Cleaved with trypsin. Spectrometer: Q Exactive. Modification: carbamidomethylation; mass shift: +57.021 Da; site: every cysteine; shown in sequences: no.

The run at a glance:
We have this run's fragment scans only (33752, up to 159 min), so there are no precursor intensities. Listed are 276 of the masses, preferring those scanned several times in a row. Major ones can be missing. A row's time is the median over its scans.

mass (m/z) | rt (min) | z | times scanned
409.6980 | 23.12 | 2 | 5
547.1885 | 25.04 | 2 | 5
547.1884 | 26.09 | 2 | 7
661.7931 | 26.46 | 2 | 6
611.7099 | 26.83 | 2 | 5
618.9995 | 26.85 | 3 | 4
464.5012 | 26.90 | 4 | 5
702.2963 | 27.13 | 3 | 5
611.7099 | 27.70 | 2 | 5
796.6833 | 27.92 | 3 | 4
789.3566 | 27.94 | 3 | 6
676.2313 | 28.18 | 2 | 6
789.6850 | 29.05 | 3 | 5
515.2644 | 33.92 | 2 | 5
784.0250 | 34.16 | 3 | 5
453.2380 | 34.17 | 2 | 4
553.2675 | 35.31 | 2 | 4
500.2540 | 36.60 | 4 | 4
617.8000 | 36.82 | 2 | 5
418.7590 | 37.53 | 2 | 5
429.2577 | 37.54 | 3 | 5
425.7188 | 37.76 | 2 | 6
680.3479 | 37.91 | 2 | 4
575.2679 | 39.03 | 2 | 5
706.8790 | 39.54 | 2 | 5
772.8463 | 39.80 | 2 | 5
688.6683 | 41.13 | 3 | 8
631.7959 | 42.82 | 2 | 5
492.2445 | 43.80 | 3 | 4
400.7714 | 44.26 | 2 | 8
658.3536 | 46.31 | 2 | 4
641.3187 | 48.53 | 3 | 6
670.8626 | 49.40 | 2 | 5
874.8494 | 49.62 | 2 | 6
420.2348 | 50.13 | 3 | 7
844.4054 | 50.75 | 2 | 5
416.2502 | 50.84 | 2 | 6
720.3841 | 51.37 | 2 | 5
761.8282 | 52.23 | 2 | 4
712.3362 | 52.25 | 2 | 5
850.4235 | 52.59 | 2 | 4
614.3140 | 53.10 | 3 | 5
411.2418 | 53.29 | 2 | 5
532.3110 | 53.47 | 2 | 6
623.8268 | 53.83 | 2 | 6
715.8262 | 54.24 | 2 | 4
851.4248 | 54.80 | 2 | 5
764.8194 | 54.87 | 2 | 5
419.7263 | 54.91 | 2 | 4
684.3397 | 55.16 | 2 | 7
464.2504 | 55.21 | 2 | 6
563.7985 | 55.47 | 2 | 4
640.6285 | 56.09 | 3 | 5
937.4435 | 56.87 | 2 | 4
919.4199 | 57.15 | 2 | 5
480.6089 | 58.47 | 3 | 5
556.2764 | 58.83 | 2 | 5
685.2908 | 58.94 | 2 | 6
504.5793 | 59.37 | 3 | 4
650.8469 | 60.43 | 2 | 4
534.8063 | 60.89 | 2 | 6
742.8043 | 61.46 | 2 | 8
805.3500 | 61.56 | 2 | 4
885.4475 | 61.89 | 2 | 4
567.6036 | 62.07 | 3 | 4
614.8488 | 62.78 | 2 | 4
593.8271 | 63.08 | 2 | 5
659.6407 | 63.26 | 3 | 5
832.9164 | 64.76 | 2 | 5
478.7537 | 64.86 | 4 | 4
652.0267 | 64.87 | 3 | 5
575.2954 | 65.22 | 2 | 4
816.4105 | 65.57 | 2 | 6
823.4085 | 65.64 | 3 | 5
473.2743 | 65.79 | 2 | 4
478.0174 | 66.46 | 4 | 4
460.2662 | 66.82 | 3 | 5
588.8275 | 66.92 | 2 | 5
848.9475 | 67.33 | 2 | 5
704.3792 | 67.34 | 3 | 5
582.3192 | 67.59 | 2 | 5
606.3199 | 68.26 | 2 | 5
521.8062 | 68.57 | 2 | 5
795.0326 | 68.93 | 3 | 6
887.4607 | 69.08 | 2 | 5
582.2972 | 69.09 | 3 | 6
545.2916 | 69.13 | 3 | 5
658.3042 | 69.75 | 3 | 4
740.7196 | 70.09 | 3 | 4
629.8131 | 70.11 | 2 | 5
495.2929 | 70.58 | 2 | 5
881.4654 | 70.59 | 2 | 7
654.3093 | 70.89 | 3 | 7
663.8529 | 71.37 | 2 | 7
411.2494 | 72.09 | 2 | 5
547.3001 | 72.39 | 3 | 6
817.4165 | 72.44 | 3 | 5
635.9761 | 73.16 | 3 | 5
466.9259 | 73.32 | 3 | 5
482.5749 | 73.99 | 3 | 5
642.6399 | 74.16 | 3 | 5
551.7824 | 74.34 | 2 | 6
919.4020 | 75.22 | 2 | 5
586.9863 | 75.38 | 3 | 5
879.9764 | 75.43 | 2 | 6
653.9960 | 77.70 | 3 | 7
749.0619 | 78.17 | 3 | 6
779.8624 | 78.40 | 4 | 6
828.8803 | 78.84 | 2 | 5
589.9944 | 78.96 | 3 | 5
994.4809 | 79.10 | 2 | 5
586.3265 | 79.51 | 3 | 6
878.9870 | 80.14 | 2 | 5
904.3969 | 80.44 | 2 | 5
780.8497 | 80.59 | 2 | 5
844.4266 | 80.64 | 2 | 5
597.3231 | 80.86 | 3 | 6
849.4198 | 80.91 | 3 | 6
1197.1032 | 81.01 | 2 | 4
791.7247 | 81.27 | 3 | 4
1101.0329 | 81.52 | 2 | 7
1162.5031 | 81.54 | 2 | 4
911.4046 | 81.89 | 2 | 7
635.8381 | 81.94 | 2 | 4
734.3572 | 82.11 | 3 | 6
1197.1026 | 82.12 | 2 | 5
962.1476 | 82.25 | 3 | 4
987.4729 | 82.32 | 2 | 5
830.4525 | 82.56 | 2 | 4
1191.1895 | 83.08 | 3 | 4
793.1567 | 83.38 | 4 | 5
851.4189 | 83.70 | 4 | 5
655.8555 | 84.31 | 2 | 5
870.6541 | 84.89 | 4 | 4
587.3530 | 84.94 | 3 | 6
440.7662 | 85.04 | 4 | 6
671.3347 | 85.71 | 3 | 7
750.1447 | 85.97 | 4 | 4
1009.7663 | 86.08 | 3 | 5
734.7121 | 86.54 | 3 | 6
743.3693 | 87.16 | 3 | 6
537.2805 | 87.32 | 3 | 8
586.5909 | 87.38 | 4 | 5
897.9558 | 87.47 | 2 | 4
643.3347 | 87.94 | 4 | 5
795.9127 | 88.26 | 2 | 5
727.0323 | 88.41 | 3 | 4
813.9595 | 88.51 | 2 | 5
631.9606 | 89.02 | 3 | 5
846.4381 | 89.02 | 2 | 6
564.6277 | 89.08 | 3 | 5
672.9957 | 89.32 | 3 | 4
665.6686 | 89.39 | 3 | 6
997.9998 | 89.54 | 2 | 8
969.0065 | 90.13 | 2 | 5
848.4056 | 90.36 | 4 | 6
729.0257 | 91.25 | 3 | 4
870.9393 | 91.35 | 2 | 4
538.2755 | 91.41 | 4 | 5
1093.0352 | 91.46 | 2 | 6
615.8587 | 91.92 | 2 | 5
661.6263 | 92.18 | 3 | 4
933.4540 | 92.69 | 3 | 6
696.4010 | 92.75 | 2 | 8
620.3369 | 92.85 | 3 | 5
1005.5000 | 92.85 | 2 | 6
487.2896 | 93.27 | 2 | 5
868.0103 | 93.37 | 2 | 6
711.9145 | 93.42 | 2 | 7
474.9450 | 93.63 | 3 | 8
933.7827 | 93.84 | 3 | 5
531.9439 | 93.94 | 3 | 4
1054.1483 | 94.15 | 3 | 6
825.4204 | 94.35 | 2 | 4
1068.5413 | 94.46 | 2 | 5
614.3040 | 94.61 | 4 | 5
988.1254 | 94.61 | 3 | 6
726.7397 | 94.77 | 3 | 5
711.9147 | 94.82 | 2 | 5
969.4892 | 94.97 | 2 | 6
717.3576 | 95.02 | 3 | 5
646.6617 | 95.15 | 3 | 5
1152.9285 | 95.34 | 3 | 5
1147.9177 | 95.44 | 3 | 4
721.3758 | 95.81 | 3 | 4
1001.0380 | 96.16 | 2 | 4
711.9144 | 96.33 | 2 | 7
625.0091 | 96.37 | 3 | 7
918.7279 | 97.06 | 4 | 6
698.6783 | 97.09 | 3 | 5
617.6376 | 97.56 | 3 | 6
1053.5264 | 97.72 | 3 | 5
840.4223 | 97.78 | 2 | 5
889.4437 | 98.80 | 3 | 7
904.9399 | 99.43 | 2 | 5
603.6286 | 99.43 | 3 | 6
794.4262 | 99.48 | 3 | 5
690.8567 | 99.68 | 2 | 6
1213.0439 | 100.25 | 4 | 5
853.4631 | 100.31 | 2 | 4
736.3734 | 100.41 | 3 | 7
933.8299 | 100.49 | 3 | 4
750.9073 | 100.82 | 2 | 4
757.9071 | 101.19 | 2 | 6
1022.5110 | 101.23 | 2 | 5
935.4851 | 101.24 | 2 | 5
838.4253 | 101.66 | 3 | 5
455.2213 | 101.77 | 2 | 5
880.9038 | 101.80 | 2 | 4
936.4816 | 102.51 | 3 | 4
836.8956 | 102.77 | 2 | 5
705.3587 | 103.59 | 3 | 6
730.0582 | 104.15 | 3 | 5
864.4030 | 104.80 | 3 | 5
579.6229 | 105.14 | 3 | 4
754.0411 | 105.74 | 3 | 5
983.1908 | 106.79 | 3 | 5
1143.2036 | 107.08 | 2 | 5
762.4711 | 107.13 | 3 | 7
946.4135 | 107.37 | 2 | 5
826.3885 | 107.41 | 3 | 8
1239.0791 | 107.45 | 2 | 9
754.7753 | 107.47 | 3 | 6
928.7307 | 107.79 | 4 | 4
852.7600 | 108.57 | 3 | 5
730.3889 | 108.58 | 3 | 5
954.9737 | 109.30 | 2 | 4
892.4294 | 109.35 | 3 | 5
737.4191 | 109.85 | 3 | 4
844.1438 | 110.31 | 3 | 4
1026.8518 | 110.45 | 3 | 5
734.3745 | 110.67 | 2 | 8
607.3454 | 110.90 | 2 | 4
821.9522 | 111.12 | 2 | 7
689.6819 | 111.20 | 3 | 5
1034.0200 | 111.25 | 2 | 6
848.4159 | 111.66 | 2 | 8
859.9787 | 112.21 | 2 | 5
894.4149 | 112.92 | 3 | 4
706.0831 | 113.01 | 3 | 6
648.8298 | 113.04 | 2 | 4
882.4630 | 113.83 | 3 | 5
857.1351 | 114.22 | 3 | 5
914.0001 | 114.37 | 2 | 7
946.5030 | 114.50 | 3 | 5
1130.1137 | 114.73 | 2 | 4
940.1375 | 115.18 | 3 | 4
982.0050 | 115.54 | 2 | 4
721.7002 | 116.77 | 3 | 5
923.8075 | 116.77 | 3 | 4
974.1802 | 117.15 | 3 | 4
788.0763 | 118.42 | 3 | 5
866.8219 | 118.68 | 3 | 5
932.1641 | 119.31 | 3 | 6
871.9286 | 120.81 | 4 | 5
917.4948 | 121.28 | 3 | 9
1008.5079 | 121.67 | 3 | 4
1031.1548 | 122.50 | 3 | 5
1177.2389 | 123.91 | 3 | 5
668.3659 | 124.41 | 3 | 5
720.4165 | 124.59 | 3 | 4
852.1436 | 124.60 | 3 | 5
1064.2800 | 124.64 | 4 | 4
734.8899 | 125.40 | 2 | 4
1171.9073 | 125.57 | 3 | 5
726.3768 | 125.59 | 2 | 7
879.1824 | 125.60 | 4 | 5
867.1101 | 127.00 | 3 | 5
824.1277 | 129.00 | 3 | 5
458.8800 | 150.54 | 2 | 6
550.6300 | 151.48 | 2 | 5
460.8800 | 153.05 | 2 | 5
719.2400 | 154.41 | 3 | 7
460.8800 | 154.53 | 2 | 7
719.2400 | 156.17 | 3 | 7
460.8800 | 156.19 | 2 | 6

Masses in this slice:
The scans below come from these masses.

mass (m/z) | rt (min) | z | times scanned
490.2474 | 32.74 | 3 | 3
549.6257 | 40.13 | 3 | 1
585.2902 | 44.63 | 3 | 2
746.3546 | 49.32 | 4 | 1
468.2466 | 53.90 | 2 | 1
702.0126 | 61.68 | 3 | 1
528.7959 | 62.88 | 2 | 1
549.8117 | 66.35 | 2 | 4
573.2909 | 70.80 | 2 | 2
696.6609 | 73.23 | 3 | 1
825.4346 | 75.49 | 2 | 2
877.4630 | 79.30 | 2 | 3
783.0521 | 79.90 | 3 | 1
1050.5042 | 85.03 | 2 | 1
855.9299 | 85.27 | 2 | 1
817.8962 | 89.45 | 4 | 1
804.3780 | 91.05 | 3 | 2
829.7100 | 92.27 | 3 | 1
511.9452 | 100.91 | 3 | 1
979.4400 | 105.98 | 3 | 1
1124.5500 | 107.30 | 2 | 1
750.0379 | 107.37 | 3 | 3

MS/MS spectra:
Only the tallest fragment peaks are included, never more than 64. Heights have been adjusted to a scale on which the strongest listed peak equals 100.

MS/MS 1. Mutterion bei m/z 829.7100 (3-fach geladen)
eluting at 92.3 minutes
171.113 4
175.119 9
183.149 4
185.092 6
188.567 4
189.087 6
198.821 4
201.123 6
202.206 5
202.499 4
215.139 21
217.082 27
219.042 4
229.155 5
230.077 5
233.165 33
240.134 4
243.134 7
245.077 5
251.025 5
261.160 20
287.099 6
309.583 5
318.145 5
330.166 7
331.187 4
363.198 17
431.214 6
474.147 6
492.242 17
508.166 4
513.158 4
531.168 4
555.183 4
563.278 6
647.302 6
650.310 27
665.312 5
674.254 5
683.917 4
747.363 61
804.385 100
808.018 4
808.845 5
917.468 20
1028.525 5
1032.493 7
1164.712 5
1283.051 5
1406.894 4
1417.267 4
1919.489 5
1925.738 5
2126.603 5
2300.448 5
Possible peptides:
1. SEITSFFDLGGGDEDLGPSAESTR (confidence 99%)
Ions assigned: 171.11 internal LG; 175.12 y1; 185.09 internal PS; 189.09 a2; 215.14 internal IT; 217.08 b2; 230.08 internal GGD; 243.13 internal EI; 245.08 internal DE; 287.10 internal GGGD; 330.17 b3; 363.20 y3; 431.21 b4; 492.24 y4; 563.28 y5; 647.30 b6-H2O; 650.31 y6; 665.31 b6; 747.36 y7; 804.39 y8; 917.47 y9; 1032.49 y10

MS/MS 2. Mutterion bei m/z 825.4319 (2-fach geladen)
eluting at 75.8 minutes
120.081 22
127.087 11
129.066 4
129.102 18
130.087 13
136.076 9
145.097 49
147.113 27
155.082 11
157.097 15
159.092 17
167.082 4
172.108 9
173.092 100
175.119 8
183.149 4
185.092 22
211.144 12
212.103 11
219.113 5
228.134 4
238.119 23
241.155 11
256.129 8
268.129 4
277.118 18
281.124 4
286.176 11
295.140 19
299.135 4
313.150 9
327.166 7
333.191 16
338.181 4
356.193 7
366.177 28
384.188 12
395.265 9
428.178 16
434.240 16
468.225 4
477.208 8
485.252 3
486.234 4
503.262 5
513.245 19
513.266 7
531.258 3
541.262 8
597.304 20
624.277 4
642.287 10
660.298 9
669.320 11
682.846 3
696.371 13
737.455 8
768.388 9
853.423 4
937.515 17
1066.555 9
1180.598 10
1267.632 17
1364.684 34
Possible peptides:
1. TALPSNELQVYTWK (confidence 99%)
Ions assigned: 129.10 y1-H2O; 130.09 y1-NH3; 136.08 imm Y; 145.10 a2; 147.11 y1; 155.08 b2-H2O; 157.10 internal PS-CO; 159.09 imm W; 167.08 internal PS-H2O; 173.09 b2; 183.15 internal LP-CO; 185.09 internal PS; 211.14 internal LP; 228.13 internal QV; 281.12 internal PSN-H2O; 286.18 b3; 299.14 internal PSN; 333.19 y2; 428.18 internal PSNE; 434.24 y3; 541.26 internal PSNEL; 597.30 y4; 669.32 internal PSNELQ; 682.85 y11^2; 696.37 y5; 937.52 y7; 1066.56 y8; 1180.60 y9; 1267.63 y10; 1364.68 y11

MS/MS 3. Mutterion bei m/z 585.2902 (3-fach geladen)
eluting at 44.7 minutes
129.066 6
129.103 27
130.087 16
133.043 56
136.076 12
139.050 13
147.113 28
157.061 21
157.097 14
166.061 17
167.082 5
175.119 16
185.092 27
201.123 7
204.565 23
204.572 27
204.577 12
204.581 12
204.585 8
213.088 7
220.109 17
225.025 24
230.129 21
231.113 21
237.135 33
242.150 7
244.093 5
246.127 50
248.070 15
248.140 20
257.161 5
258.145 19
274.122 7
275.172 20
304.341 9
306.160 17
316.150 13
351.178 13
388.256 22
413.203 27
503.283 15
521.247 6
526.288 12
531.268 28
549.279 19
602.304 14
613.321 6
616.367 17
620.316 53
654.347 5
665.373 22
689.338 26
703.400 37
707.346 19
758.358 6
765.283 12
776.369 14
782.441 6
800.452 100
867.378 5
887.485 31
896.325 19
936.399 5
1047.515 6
Possible peptides:
1. VHGGPTASCSPSLDLQK (confidence 99%)
Ions assigned: 129.10 y1-H2O; 130.09 y1-NH3; 133.04 imm C(cam); 147.11 y1; 157.10 internal SP-CO; 167.08 internal SP-H2O; 185.09 internal SP; 201.12 internal SL; 237.14 b2; 242.15 internal LQ; 248.07 internal SC; 257.16 y2-H2O; 258.15 y2-NH3; 275.17 y2; 316.15 internal SLD; 351.18 b4; 388.26 y3; 413.20 internal PSLD; 503.28 y4; 526.29 internal PSLDL; 531.27 b6-H2O; 549.28 b6; 602.30 b7-H2O; 616.37 y5; 620.32 b7; 654.35 internal PSLDLQ; 689.34 b8-H2O; 703.40 y6; 707.35 b8; 782.44 y7-H2O; 800.45 y7; 867.38 b9; 887.49 y8; 936.40 b10-H2O; 1047.52 y9

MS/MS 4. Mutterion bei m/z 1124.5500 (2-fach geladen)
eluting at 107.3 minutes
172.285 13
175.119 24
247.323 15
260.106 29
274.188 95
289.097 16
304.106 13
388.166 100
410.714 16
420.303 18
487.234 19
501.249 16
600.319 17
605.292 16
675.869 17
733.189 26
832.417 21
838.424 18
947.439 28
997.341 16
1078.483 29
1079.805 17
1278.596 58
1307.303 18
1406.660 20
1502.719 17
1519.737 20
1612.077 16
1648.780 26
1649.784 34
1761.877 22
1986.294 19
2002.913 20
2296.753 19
Possible peptides:
1. VCQVLELQSLMDNLSEDVR (confidence 99%)
Ions assigned: 175.12 y1; 260.11 b2; 274.19 y2; 289.10 internal CQ; 388.17 b3; 487.23 b4; 501.25 internal CQVL; 600.32 b5; 605.29 y5; 832.42 y7; 947.44 y8; 1078.48 y9; 1278.60 y11; 1406.66 y12; 1502.72 y13-NH3; 1519.74 y13; 1648.78 y14; 1649.78 y14 M+1; 1761.88 y15

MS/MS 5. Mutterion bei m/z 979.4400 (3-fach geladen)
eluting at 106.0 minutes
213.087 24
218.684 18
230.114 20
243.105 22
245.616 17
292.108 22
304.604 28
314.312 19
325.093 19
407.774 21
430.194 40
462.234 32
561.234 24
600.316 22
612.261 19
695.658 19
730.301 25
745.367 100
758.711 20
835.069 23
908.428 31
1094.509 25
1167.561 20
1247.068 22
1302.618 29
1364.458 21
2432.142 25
Possible peptides:
1. DVSGAMPDSYSPTYVEAAWYPWWEK selected as M+1 (confidence 90%)
Ions assigned: 430.19 b5; 462.23 y3; 561.23 b6; 745.37 y5; 908.43 y6; 1094.51 y7

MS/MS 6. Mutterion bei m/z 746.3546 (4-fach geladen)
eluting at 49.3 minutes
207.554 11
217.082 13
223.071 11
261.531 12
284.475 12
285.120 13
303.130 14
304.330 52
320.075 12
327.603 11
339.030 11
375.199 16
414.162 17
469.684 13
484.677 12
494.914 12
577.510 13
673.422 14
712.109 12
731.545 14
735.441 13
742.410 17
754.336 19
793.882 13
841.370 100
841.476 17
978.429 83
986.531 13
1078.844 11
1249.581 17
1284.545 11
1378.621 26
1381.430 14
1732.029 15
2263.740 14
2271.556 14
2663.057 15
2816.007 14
Possible peptides:
1. KKEQLDVSGGTSESSAEGTIHSYSEAER (confidence 90%)
Ions assigned: 217.08 internal SE; 303.13 internal SGGT; 375.20 y3; 742.41 b6; 754.34 y6; 793.88 b16-H2O^2; 841.37 y7; 841.48 b7; 978.43 y8; 1249.58 y11; 1378.62 y12

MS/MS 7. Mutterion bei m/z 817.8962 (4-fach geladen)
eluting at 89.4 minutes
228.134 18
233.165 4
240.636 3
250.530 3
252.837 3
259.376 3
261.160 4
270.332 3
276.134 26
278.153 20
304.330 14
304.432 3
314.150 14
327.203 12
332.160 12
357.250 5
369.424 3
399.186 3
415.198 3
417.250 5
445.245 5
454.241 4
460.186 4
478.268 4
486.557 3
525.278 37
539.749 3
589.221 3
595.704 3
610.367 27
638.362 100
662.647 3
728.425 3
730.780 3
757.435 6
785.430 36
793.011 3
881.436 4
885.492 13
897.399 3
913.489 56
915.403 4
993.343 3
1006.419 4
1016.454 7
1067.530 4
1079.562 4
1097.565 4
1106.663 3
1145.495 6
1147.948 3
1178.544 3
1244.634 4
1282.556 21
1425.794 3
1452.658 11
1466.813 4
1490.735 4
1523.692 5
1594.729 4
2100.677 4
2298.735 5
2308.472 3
Possible peptides:
1. RAPEALFQPSFLGMEAAGIHETCYNSIMK (confidence 99%)
Ions assigned: 233.17 internal LF-CO; 261.16 internal LF; 276.13 internal FQ; 278.15 y2; 314.15 internal PSF-H2O; 332.16 internal PSF; 445.25 internal PSFL; 454.24 b4; 478.27 y4; 525.28 b5; 610.37 a6; 638.36 b6; 757.44 a7; 785.43 b7; 885.49 a8; 897.40 y7-H2O; 913.49 b8; 915.40 y7; 1016.45 y8; 1079.56 b10-H2O; 1097.57 b10; 1145.50 y9; 1178.54 y21^2; 1244.63 b11; 1282.56 y10; 1452.66 y12; 1523.69 y13; 1594.73 y14

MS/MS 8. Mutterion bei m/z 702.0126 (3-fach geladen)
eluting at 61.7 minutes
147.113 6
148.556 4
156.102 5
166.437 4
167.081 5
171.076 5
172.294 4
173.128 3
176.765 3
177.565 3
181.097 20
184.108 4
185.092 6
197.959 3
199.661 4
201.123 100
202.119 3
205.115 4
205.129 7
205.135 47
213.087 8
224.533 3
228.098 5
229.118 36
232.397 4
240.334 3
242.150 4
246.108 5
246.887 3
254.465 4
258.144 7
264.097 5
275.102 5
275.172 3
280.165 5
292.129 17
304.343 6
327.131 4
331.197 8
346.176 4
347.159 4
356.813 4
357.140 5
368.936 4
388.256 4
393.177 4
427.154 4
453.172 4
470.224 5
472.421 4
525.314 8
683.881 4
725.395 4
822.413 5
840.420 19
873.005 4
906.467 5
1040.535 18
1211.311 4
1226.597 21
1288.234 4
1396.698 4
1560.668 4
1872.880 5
Possible peptides:
1. DLYQTSGIGETVDAEHIQK (confidence 99%)
Ions assigned: 147.11 y1; 201.12 a2; 228.10 internal TSG-H2O; 229.12 b2; 242.15 internal IQ; 246.11 internal TSG; 258.14 y2-NH3; 275.17 y2; 292.13 internal YQ; 388.26 y3; 393.18 internal YQT; 453.17 internal DAEH; 525.31 y4; 725.40 y6; 822.41 y7-H2O; 840.42 y7; 1040.54 y9; 1226.60 y11; 1396.70 y13

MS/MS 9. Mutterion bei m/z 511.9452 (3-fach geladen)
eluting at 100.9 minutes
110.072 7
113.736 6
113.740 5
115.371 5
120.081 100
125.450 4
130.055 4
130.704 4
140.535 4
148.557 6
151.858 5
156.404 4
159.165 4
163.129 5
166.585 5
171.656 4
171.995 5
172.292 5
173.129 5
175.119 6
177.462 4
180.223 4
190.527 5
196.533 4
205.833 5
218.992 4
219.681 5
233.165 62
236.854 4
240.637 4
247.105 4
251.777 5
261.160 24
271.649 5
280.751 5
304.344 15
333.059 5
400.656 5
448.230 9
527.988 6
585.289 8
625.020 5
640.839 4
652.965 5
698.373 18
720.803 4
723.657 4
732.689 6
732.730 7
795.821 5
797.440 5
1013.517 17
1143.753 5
Possible peptides:
1. LFLFDTVLHSWR (confidence 99%)
Ions assigned: 110.07 imm H; 120.08 imm F; 175.12 y1; 233.17 a2; 261.16 b2; 448.23 y3; 585.29 y4; 698.37 y5; 797.44 y6; 1013.52 y8

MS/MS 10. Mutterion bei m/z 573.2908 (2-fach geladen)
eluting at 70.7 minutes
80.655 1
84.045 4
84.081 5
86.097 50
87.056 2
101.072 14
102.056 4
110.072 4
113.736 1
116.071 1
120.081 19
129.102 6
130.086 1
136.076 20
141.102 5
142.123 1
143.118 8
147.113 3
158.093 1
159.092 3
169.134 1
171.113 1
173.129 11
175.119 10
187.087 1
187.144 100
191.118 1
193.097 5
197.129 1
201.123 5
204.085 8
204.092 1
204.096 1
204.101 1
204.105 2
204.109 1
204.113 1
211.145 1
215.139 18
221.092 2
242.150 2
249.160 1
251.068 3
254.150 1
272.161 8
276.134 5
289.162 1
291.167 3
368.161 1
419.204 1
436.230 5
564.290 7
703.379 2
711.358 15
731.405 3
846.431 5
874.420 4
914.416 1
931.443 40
Possible peptides:
1. TLGYFQFNR (confidence 99%)
Ions assigned: 84.05 imm Q-NH3; 86.10 imm L/I; 87.06 imm N; 101.07 imm Q; 120.08 imm F; 136.08 imm Y; 143.12 internal LG-CO; 158.09 y1-NH3; 171.11 internal LG; 175.12 y1; 187.14 a2; 193.10 internal GY-CO; 197.13 b2-H2O; 215.14 b2; 221.09 internal GY; 254.15 b3-H2O; 272.16 b3; 276.13 internal FQ; 289.16 y2; 368.16 internal GYF; 419.20 y3-NH3; 436.23 y3; 564.29 y4; 711.36 y5; 874.42 y6; 914.42 y7-NH3; 931.44 y7

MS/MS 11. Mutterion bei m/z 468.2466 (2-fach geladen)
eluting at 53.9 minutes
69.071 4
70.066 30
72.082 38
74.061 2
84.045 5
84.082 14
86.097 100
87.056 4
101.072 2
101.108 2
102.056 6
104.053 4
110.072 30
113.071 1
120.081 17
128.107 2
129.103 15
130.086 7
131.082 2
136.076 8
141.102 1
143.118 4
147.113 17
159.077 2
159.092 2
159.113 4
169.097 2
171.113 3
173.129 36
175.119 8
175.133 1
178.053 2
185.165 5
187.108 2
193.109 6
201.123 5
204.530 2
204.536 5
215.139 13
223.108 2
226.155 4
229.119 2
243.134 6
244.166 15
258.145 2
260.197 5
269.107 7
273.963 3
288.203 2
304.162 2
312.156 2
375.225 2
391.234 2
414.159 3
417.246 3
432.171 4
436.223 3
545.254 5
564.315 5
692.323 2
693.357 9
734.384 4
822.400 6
Possible peptides:
1. IEEFLER (confidence 90%)
Ions assigned: 84.05 imm E-H2O; 86.10 imm L/I; 102.06 imm E; 120.08 imm F; 175.12 y1; 215.14 a2; 243.13 b2; 304.16 y2; 417.25 y3; 564.32 y4; 693.36 y5; 822.40 y6

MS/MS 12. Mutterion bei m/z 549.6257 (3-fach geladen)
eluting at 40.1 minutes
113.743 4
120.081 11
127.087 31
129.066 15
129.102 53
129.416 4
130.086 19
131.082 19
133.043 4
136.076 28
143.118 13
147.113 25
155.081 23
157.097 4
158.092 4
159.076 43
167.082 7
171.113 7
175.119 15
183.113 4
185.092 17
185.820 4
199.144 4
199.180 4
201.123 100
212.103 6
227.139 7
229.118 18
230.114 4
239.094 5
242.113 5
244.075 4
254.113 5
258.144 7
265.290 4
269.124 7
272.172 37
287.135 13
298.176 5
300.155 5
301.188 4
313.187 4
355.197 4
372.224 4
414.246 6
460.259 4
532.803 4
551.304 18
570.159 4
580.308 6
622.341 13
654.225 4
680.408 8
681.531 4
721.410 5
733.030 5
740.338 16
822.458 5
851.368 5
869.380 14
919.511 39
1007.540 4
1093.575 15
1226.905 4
Possible peptides:
1. SAAGLGPSSPTVAHAAPR (confidence 99%)
Ions assigned: 131.08 a2; 158.09 y1-NH3; 159.08 b2; 175.12 y1; 212.10 b3-H2O; 230.11 b3; 242.11 internal GPS; 269.12 b4-H2O; 272.17 y2; 287.14 b4; 298.18 internal PTV; 313.19 internal AAGL; 355.20 internal LGPS; 414.25 y4; 460.26 y9^2; 551.30 y5; 622.34 y6; 721.41 y7; 822.46 y8; 919.51 y9; 1093.58 y11

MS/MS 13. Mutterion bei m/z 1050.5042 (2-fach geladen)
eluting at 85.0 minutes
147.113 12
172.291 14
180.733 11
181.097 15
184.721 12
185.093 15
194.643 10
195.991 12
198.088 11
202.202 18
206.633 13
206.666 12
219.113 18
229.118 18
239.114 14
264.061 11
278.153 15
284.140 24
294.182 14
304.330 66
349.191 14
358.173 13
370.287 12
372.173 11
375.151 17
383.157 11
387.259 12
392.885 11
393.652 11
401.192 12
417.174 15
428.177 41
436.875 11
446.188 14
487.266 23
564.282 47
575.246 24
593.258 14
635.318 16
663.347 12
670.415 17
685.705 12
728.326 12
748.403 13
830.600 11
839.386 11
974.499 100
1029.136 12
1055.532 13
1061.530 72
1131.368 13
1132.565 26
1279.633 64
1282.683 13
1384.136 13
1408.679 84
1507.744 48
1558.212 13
Possible peptides:
1. TTGDAFVEFASPELASQAMK (confidence 99%)
Ions assigned: 147.11 y1; 185.09 b2-H2O; 219.11 internal AF; 229.12 internal VE; 278.15 y2; 349.19 y3; 358.17 internal ASQA; 375.15 b4; 428.18 b5-H2O; 446.19 b5; 564.28 y5; 575.25 b6-H2O; 593.26 b6; 635.32 y6; 748.40 y7; 974.50 y9; 1061.53 y10; 1132.57 y11; 1279.63 y12; 1408.68 y13; 1507.74 y14

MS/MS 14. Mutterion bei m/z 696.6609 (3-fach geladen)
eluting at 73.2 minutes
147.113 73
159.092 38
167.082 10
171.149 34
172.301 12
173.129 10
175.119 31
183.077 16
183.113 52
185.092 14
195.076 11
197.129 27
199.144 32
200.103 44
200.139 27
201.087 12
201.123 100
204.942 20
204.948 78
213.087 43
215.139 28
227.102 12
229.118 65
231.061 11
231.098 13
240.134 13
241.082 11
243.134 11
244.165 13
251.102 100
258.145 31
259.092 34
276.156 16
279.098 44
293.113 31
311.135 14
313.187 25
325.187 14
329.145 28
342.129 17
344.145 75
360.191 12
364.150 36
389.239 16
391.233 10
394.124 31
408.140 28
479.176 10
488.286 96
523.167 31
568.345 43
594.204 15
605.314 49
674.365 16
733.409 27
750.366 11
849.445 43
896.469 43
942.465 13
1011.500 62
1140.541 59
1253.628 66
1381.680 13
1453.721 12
Possible peptides:
1. IDDYEAQLEDYKSELEK (confidence 99%)
Ions assigned: 147.11 y1; 201.12 a2; 229.12 b2; 258.15 y2-H2O; 276.16 y2; 311.14 internal EAQ-H2O; 313.19 internal AQL; 329.15 internal EAQ; 344.15 b3; 364.15 internal YEA; 389.24 y3; 394.12 internal DDY; 408.14 internal DYE; 479.18 internal DYEA; 523.17 internal DDYE; 605.31 y5; 733.41 y6; 896.47 y7; 1011.50 y8; 1140.54 y9; 1253.63 y10; 1381.68 y11

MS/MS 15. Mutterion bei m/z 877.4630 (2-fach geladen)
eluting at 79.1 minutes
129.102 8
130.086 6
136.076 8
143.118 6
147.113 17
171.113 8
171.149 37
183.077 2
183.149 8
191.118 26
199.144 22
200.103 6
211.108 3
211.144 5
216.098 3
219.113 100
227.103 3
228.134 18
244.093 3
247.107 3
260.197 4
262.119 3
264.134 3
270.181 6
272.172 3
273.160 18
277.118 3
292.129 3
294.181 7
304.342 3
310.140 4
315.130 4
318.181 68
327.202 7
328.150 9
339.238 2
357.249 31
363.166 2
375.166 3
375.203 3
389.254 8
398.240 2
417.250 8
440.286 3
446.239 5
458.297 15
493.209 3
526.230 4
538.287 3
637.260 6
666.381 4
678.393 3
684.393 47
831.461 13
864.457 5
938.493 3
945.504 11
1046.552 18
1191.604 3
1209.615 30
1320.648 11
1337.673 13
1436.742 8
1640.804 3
Possible peptides:
1. FAVVQYTNFPETPIK (confidence 99%)
Ions assigned: 129.10 y1-H2O; 130.09 y1-NH3; 136.08 imm Y; 143.12 internal AV-CO; 147.11 y1; 171.11 internal AV; 171.15 internal VV-CO; 183.15 internal PI-CO; 191.12 a2; 199.14 internal VV; 211.14 internal PI; 216.10 internal TN; 219.11 b2; 227.10 internal PE; 228.13 internal VQ; 260.20 y2; 262.12 internal NF; 264.13 internal QY-CO; 270.18 internal AVV; 292.13 internal QY; 310.14 internal PET-H2O; 318.18 b3; 327.20 internal VVQ; 328.15 internal PET; 339.24 y3-H2O; 357.25 y3; 363.17 internal TNF; 389.25 a4; 398.24 internal AVVQ; 417.25 b4; 440.29 y4-H2O; 458.30 y4; 526.23 internal YTNF; 538.29 internal PETPI; 666.38 y6-H2O; 684.39 y6; 831.46 y7; 945.50 y8; 1046.55 y9; 1191.60 y10-H2O; 1209.62 y10; 1320.65 y11-NH3; 1337.67 y11; 1436.74 y12

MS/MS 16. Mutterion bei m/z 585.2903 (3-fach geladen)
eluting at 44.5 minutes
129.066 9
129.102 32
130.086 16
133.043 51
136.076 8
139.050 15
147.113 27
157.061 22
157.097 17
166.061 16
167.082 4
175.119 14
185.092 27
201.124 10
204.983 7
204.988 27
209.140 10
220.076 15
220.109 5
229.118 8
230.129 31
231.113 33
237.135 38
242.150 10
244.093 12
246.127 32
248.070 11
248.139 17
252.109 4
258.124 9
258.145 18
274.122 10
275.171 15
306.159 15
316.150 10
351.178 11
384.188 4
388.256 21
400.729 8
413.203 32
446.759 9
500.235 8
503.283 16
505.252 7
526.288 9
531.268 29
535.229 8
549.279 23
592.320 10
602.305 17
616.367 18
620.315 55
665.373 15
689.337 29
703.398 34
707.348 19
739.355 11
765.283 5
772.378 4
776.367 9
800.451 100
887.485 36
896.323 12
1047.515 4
Same precursor as scan 3 and at about the same time. Recurring here: that scan's y2, y3, y4, y5, y6, y7, y8 and y9.
Possible peptides:
1. VHGGPTASCSPSLDLQK (confidence 99%)
Ions assigned: 129.10 y1-H2O; 130.09 y1-NH3; 133.04 imm C(cam); 147.11 y1; 157.10 internal SP-CO; 167.08 internal SP-H2O; 185.09 internal SP; 201.12 internal SL; 209.14 a2; 220.08 internal SC-CO; 229.12 internal LD; 237.14 b2; 242.15 internal LQ; 248.07 internal SC; 252.11 internal HGG; 258.15 y2-NH3; 275.17 y2; 316.15 internal SLD; 351.18 b4; 388.26 y3; 400.73 y7^2; 413.20 internal PSLD; 503.28 y4; 526.29 internal PSLDL; 531.27 b6-H2O; 549.28 b6; 592.32 a7; 602.31 b7-H2O; 616.37 y5; 620.32 b7; 689.34 b8-H2O; 703.40 y6; 707.35 b8; 800.45 y7; 887.49 y8; 1047.52 y9

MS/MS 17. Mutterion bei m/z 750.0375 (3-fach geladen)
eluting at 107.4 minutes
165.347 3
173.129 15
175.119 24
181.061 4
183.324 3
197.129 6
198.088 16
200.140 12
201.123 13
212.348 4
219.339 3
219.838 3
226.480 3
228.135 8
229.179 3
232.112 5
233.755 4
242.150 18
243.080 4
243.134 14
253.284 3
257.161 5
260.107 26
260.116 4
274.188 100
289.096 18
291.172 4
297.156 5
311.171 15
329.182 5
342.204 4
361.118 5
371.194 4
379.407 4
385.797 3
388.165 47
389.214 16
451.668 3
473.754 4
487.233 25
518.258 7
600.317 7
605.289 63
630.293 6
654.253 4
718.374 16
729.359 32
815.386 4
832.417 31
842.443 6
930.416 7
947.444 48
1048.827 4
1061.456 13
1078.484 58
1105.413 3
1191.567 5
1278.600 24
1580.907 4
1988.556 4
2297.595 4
Same neutral mass as scan 4, in a different charge state and at about the same time. Shared peaks include scan 4's b5, y1, y2, y5, y7, y8, y9 and y11.
Possible peptides:
1. VCQVLELQSLMDNLSEDVR (confidence 99%)
Ions assigned: 173.13 internal SL-CO; 175.12 y1; 200.14 internal QV-CO; 201.12 internal SL; 228.14 internal QV; 232.11 a2; 242.15 internal LQ; 243.13 internal LE; 257.16 y2-NH3; 260.11 b2; 274.19 y2; 289.10 internal CQ; 311.17 internal LQS-H2O; 329.18 internal LQS; 342.20 internal VLE; 361.12 internal MDN; 371.19 internal ELQ; 388.17 b3; 389.21 y3; 487.23 b4; 518.26 y4; 600.32 b5; 605.29 y5; 718.37 y6; 729.36 b6; 815.39 y7-NH3; 832.42 y7; 842.44 b7; 930.42 y8-NH3; 947.44 y8; 1061.46 y9-NH3; 1078.48 y9; 1191.57 y10; 1278.60 y11

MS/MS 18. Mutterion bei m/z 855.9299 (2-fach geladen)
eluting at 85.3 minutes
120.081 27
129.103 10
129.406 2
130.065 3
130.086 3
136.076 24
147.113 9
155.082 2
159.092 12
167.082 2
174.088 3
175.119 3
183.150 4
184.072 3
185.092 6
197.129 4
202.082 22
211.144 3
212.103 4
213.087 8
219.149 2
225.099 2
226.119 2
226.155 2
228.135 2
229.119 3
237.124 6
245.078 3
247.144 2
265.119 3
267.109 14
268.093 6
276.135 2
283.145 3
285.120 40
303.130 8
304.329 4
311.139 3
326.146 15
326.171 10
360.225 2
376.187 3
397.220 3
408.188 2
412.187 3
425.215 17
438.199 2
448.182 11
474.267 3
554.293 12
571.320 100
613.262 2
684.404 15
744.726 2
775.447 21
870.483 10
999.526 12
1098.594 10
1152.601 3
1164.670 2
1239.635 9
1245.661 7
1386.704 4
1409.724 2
Possible peptides:
1. NSTYFVEWIPNNVK (confidence 99%)
Ions assigned: 120.08 imm F; 129.10 y1-H2O; 130.09 y1-NH3; 136.08 imm Y; 147.11 y1; 159.09 imm W; 174.09 a2; 183.15 internal IP-CO; 184.07 b2-H2O; 202.08 b2; 211.14 internal IP; 212.10 internal PN; 219.15 internal FV-CO; 229.12 internal VE; 237.12 internal TY-CO; 247.14 internal FV; 265.12 internal TY; 283.15 internal YF-CO; 285.12 b3-H2O; 303.13 b3; 311.14 internal YF; 326.15 internal PNN; 360.23 y3; 376.19 internal FVE; 412.19 internal TYF; 425.22 internal PNNV; 448.18 b4-H2O; 474.27 y4; 554.29 y5-NH3; 571.32 y5; 613.26 b5; 684.40 y6; 870.48 y7; 999.53 y8; 1098.59 y9; 1245.66 y10

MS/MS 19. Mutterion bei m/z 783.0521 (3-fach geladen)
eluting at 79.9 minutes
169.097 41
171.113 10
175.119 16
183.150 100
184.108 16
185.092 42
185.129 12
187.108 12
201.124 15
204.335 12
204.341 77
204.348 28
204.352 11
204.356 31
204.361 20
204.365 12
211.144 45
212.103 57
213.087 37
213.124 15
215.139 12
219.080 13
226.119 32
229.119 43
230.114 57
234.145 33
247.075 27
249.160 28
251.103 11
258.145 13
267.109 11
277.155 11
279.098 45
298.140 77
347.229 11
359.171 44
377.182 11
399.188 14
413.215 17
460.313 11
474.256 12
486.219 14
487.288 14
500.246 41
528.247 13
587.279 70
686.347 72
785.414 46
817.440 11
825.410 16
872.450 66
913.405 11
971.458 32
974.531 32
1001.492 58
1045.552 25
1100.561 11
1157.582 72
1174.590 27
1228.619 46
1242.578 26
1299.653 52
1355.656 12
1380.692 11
Possible peptides:
1. QTFPAETSSVAAGVESVVSSHEK (confidence 99%)
Ions assigned: 169.10 internal PA; 171.11 internal VA; 187.11 internal SV; 201.12 internal VE-CO; 212.10 b2-H2O; 213.09 b2-NH3; 229.12 internal VE; 230.11 b2; 258.15 y2-H2O; 267.11 internal HE; 298.14 internal PAE; 359.17 b3-H2O; 377.18 b3; 399.19 internal PAET; 413.22 y3; 486.22 internal PAETS; 500.25 y4; 528.25 b5-NH3; 587.28 y5; 686.35 y6; 785.41 y7; 872.45 y8; 1001.49 y9; 1100.56 y10; 1157.58 y11; 1228.62 y12; 1299.65 y13

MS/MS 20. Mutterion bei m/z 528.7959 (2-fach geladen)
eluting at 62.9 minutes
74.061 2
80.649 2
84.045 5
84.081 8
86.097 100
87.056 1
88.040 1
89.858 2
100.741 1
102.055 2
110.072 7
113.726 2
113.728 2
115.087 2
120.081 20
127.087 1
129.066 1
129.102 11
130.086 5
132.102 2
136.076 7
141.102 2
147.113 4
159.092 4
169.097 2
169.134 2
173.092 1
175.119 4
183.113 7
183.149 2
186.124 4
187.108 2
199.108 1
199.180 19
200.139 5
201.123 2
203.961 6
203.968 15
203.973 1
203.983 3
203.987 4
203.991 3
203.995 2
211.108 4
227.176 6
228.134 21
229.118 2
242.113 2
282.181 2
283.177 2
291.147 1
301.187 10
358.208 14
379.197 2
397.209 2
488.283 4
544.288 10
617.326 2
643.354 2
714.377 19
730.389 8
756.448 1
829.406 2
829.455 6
Possible peptides:
1. LNVSVWGPGK (confidence 99%)
Ions assigned: 84.08 imm K-NH3; 86.10 imm L/I; 87.06 imm N; 129.10 y1-H2O; 130.09 y1-NH3; 147.11 y1; 159.09 imm W; 186.12 y2-H2O; 187.11 y2-NH3; 200.14 a2; 211.11 b2-NH3; 228.13 b2; 283.18 y3-H2O; 301.19 y3; 358.21 y4; 397.21 b4-NH3; 544.29 y5; 643.35 y6; 730.39 y7; 829.46 y8

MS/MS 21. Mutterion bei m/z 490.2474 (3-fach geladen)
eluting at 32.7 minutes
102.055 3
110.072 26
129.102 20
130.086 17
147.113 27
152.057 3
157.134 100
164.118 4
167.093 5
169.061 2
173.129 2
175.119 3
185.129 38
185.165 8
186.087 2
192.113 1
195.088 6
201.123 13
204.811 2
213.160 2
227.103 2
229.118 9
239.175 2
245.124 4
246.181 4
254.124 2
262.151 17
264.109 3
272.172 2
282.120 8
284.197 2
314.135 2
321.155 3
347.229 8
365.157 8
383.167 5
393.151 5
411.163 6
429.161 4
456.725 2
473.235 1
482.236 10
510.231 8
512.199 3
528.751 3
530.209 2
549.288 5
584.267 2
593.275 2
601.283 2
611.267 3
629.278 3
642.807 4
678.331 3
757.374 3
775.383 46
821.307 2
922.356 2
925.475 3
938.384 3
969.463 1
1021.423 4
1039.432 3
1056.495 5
Possible peptides:
1. ALVESGHPESDTVK (confidence 99%)
Ions assigned: 102.06 imm E; 110.07 imm H; 129.10 y1-H2O; 130.09 y1-NH3; 147.11 y1; 157.13 a2; 167.09 internal GH-CO; 173.13 internal TV-CO; 185.13 b2; 185.17 internal LV-CO; 195.09 internal GH; 201.12 internal TV; 213.16 internal LV; 227.10 internal PE; 229.12 internal VE; 246.18 y2; 264.11 internal SGH-H2O; 282.12 internal SGH; 284.20 b3; 314.14 internal PES; 347.23 y3; 411.16 internal ESGH; 429.16 internal PESD; 456.73 y8^2; 528.75 y10^2; 530.21 internal PESDT; 549.29 y5; 584.27 y11-H2O^2; 593.28 y11^2; 629.28 internal PESDTV; 642.81 y12^2; 678.33 y6; 757.37 y7-H2O; 775.38 y7; 969.46 y9; 1056.50 y10

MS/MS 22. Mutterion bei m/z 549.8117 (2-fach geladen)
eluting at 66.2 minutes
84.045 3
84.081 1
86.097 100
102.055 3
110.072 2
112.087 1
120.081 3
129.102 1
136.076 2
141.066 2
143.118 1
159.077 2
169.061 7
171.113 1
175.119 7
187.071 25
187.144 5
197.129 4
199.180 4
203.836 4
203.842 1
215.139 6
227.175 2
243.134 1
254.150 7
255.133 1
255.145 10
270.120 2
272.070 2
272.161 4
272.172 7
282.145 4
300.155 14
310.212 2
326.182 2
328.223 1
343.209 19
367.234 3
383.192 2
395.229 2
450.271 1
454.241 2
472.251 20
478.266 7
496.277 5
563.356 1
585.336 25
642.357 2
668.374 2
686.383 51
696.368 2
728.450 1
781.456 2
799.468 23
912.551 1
Possible peptides:
1. EGLLTIEAPR (confidence 99%)
Ions assigned: 84.05 imm E-H2O; 86.10 imm L/I; 102.06 a1; 112.09 imm R-NH3; 143.12 internal GL-CO; 159.08 a2; 169.06 b2-H2O; 171.11 internal GL; 175.12 y1; 187.07 b2; 187.14 internal LT-CO; 197.13 internal LT-H2O; 199.18 internal LL-CO; 215.14 internal LT; 227.18 internal LL; 243.13 internal IE; 255.15 y2-NH3; 272.16 a3; 272.17 y2; 282.15 b3-H2O; 300.16 b3; 310.21 internal LLT-H2O; 326.18 y3-NH3; 328.22 internal LLT; 343.21 y3; 395.23 b4-H2O; 454.24 y4-H2O; 472.25 y4; 496.28 b5-H2O; 585.34 y5; 668.37 y6-H2O; 686.38 y6; 781.46 y7-H2O; 799.47 y7; 912.55 y8

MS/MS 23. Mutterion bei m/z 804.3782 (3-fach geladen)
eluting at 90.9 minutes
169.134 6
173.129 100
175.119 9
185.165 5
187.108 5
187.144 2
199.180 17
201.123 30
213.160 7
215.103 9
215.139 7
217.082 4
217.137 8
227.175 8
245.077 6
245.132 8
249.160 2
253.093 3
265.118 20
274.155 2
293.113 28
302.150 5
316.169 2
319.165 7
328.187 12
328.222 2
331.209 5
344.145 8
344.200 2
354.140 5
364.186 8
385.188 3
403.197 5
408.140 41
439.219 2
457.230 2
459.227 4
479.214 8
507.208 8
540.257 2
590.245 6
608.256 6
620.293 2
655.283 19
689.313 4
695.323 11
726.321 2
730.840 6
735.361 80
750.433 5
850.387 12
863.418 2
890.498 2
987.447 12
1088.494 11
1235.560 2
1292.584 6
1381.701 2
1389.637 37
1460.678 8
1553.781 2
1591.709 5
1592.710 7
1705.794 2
Possible peptides: not identified

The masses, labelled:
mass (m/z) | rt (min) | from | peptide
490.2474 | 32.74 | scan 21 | ALVESGHPESDTVK
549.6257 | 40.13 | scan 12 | SAAGLGPSSPTVAHAAPR
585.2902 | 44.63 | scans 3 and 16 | VHGGPTASCSPSLDLQK
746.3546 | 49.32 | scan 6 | KKEQLDVSGGTSESSAEGTIHSYSEAER
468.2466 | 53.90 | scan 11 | IEEFLER
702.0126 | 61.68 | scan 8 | DLYQTSGIGETVDAEHIQK
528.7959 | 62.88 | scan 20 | LNVSVWGPGK
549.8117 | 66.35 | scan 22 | EGLLTIEAPR
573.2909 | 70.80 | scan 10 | TLGYFQFNR
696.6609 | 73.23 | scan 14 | IDDYEAQLEDYKSELEK
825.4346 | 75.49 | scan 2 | TALPSNELQVYTWK
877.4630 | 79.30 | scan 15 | FAVVQYTNFPETPIK
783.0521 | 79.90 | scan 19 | QTFPAETSSVAAGVESVVSSHEK
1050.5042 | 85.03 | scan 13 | TTGDAFVEFASPELASQAMK
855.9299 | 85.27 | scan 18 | NSTYFVEWIPNNVK
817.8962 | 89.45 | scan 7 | RAPEALFQPSFLGMEAAGIHETCYNSIMK
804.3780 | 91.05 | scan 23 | unknown
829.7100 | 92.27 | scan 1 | SEITSFFDLGGGDEDLGPSAESTR
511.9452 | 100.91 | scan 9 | LFLFDTVLHSWR
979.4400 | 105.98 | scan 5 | DVSGAMPDSYSPTYVEAAWYPWWEK selected as M+1
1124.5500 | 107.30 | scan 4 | VCQVLELQSLMDNLSEDVR
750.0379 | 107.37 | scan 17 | VCQVLELQSLMDNLSEDVR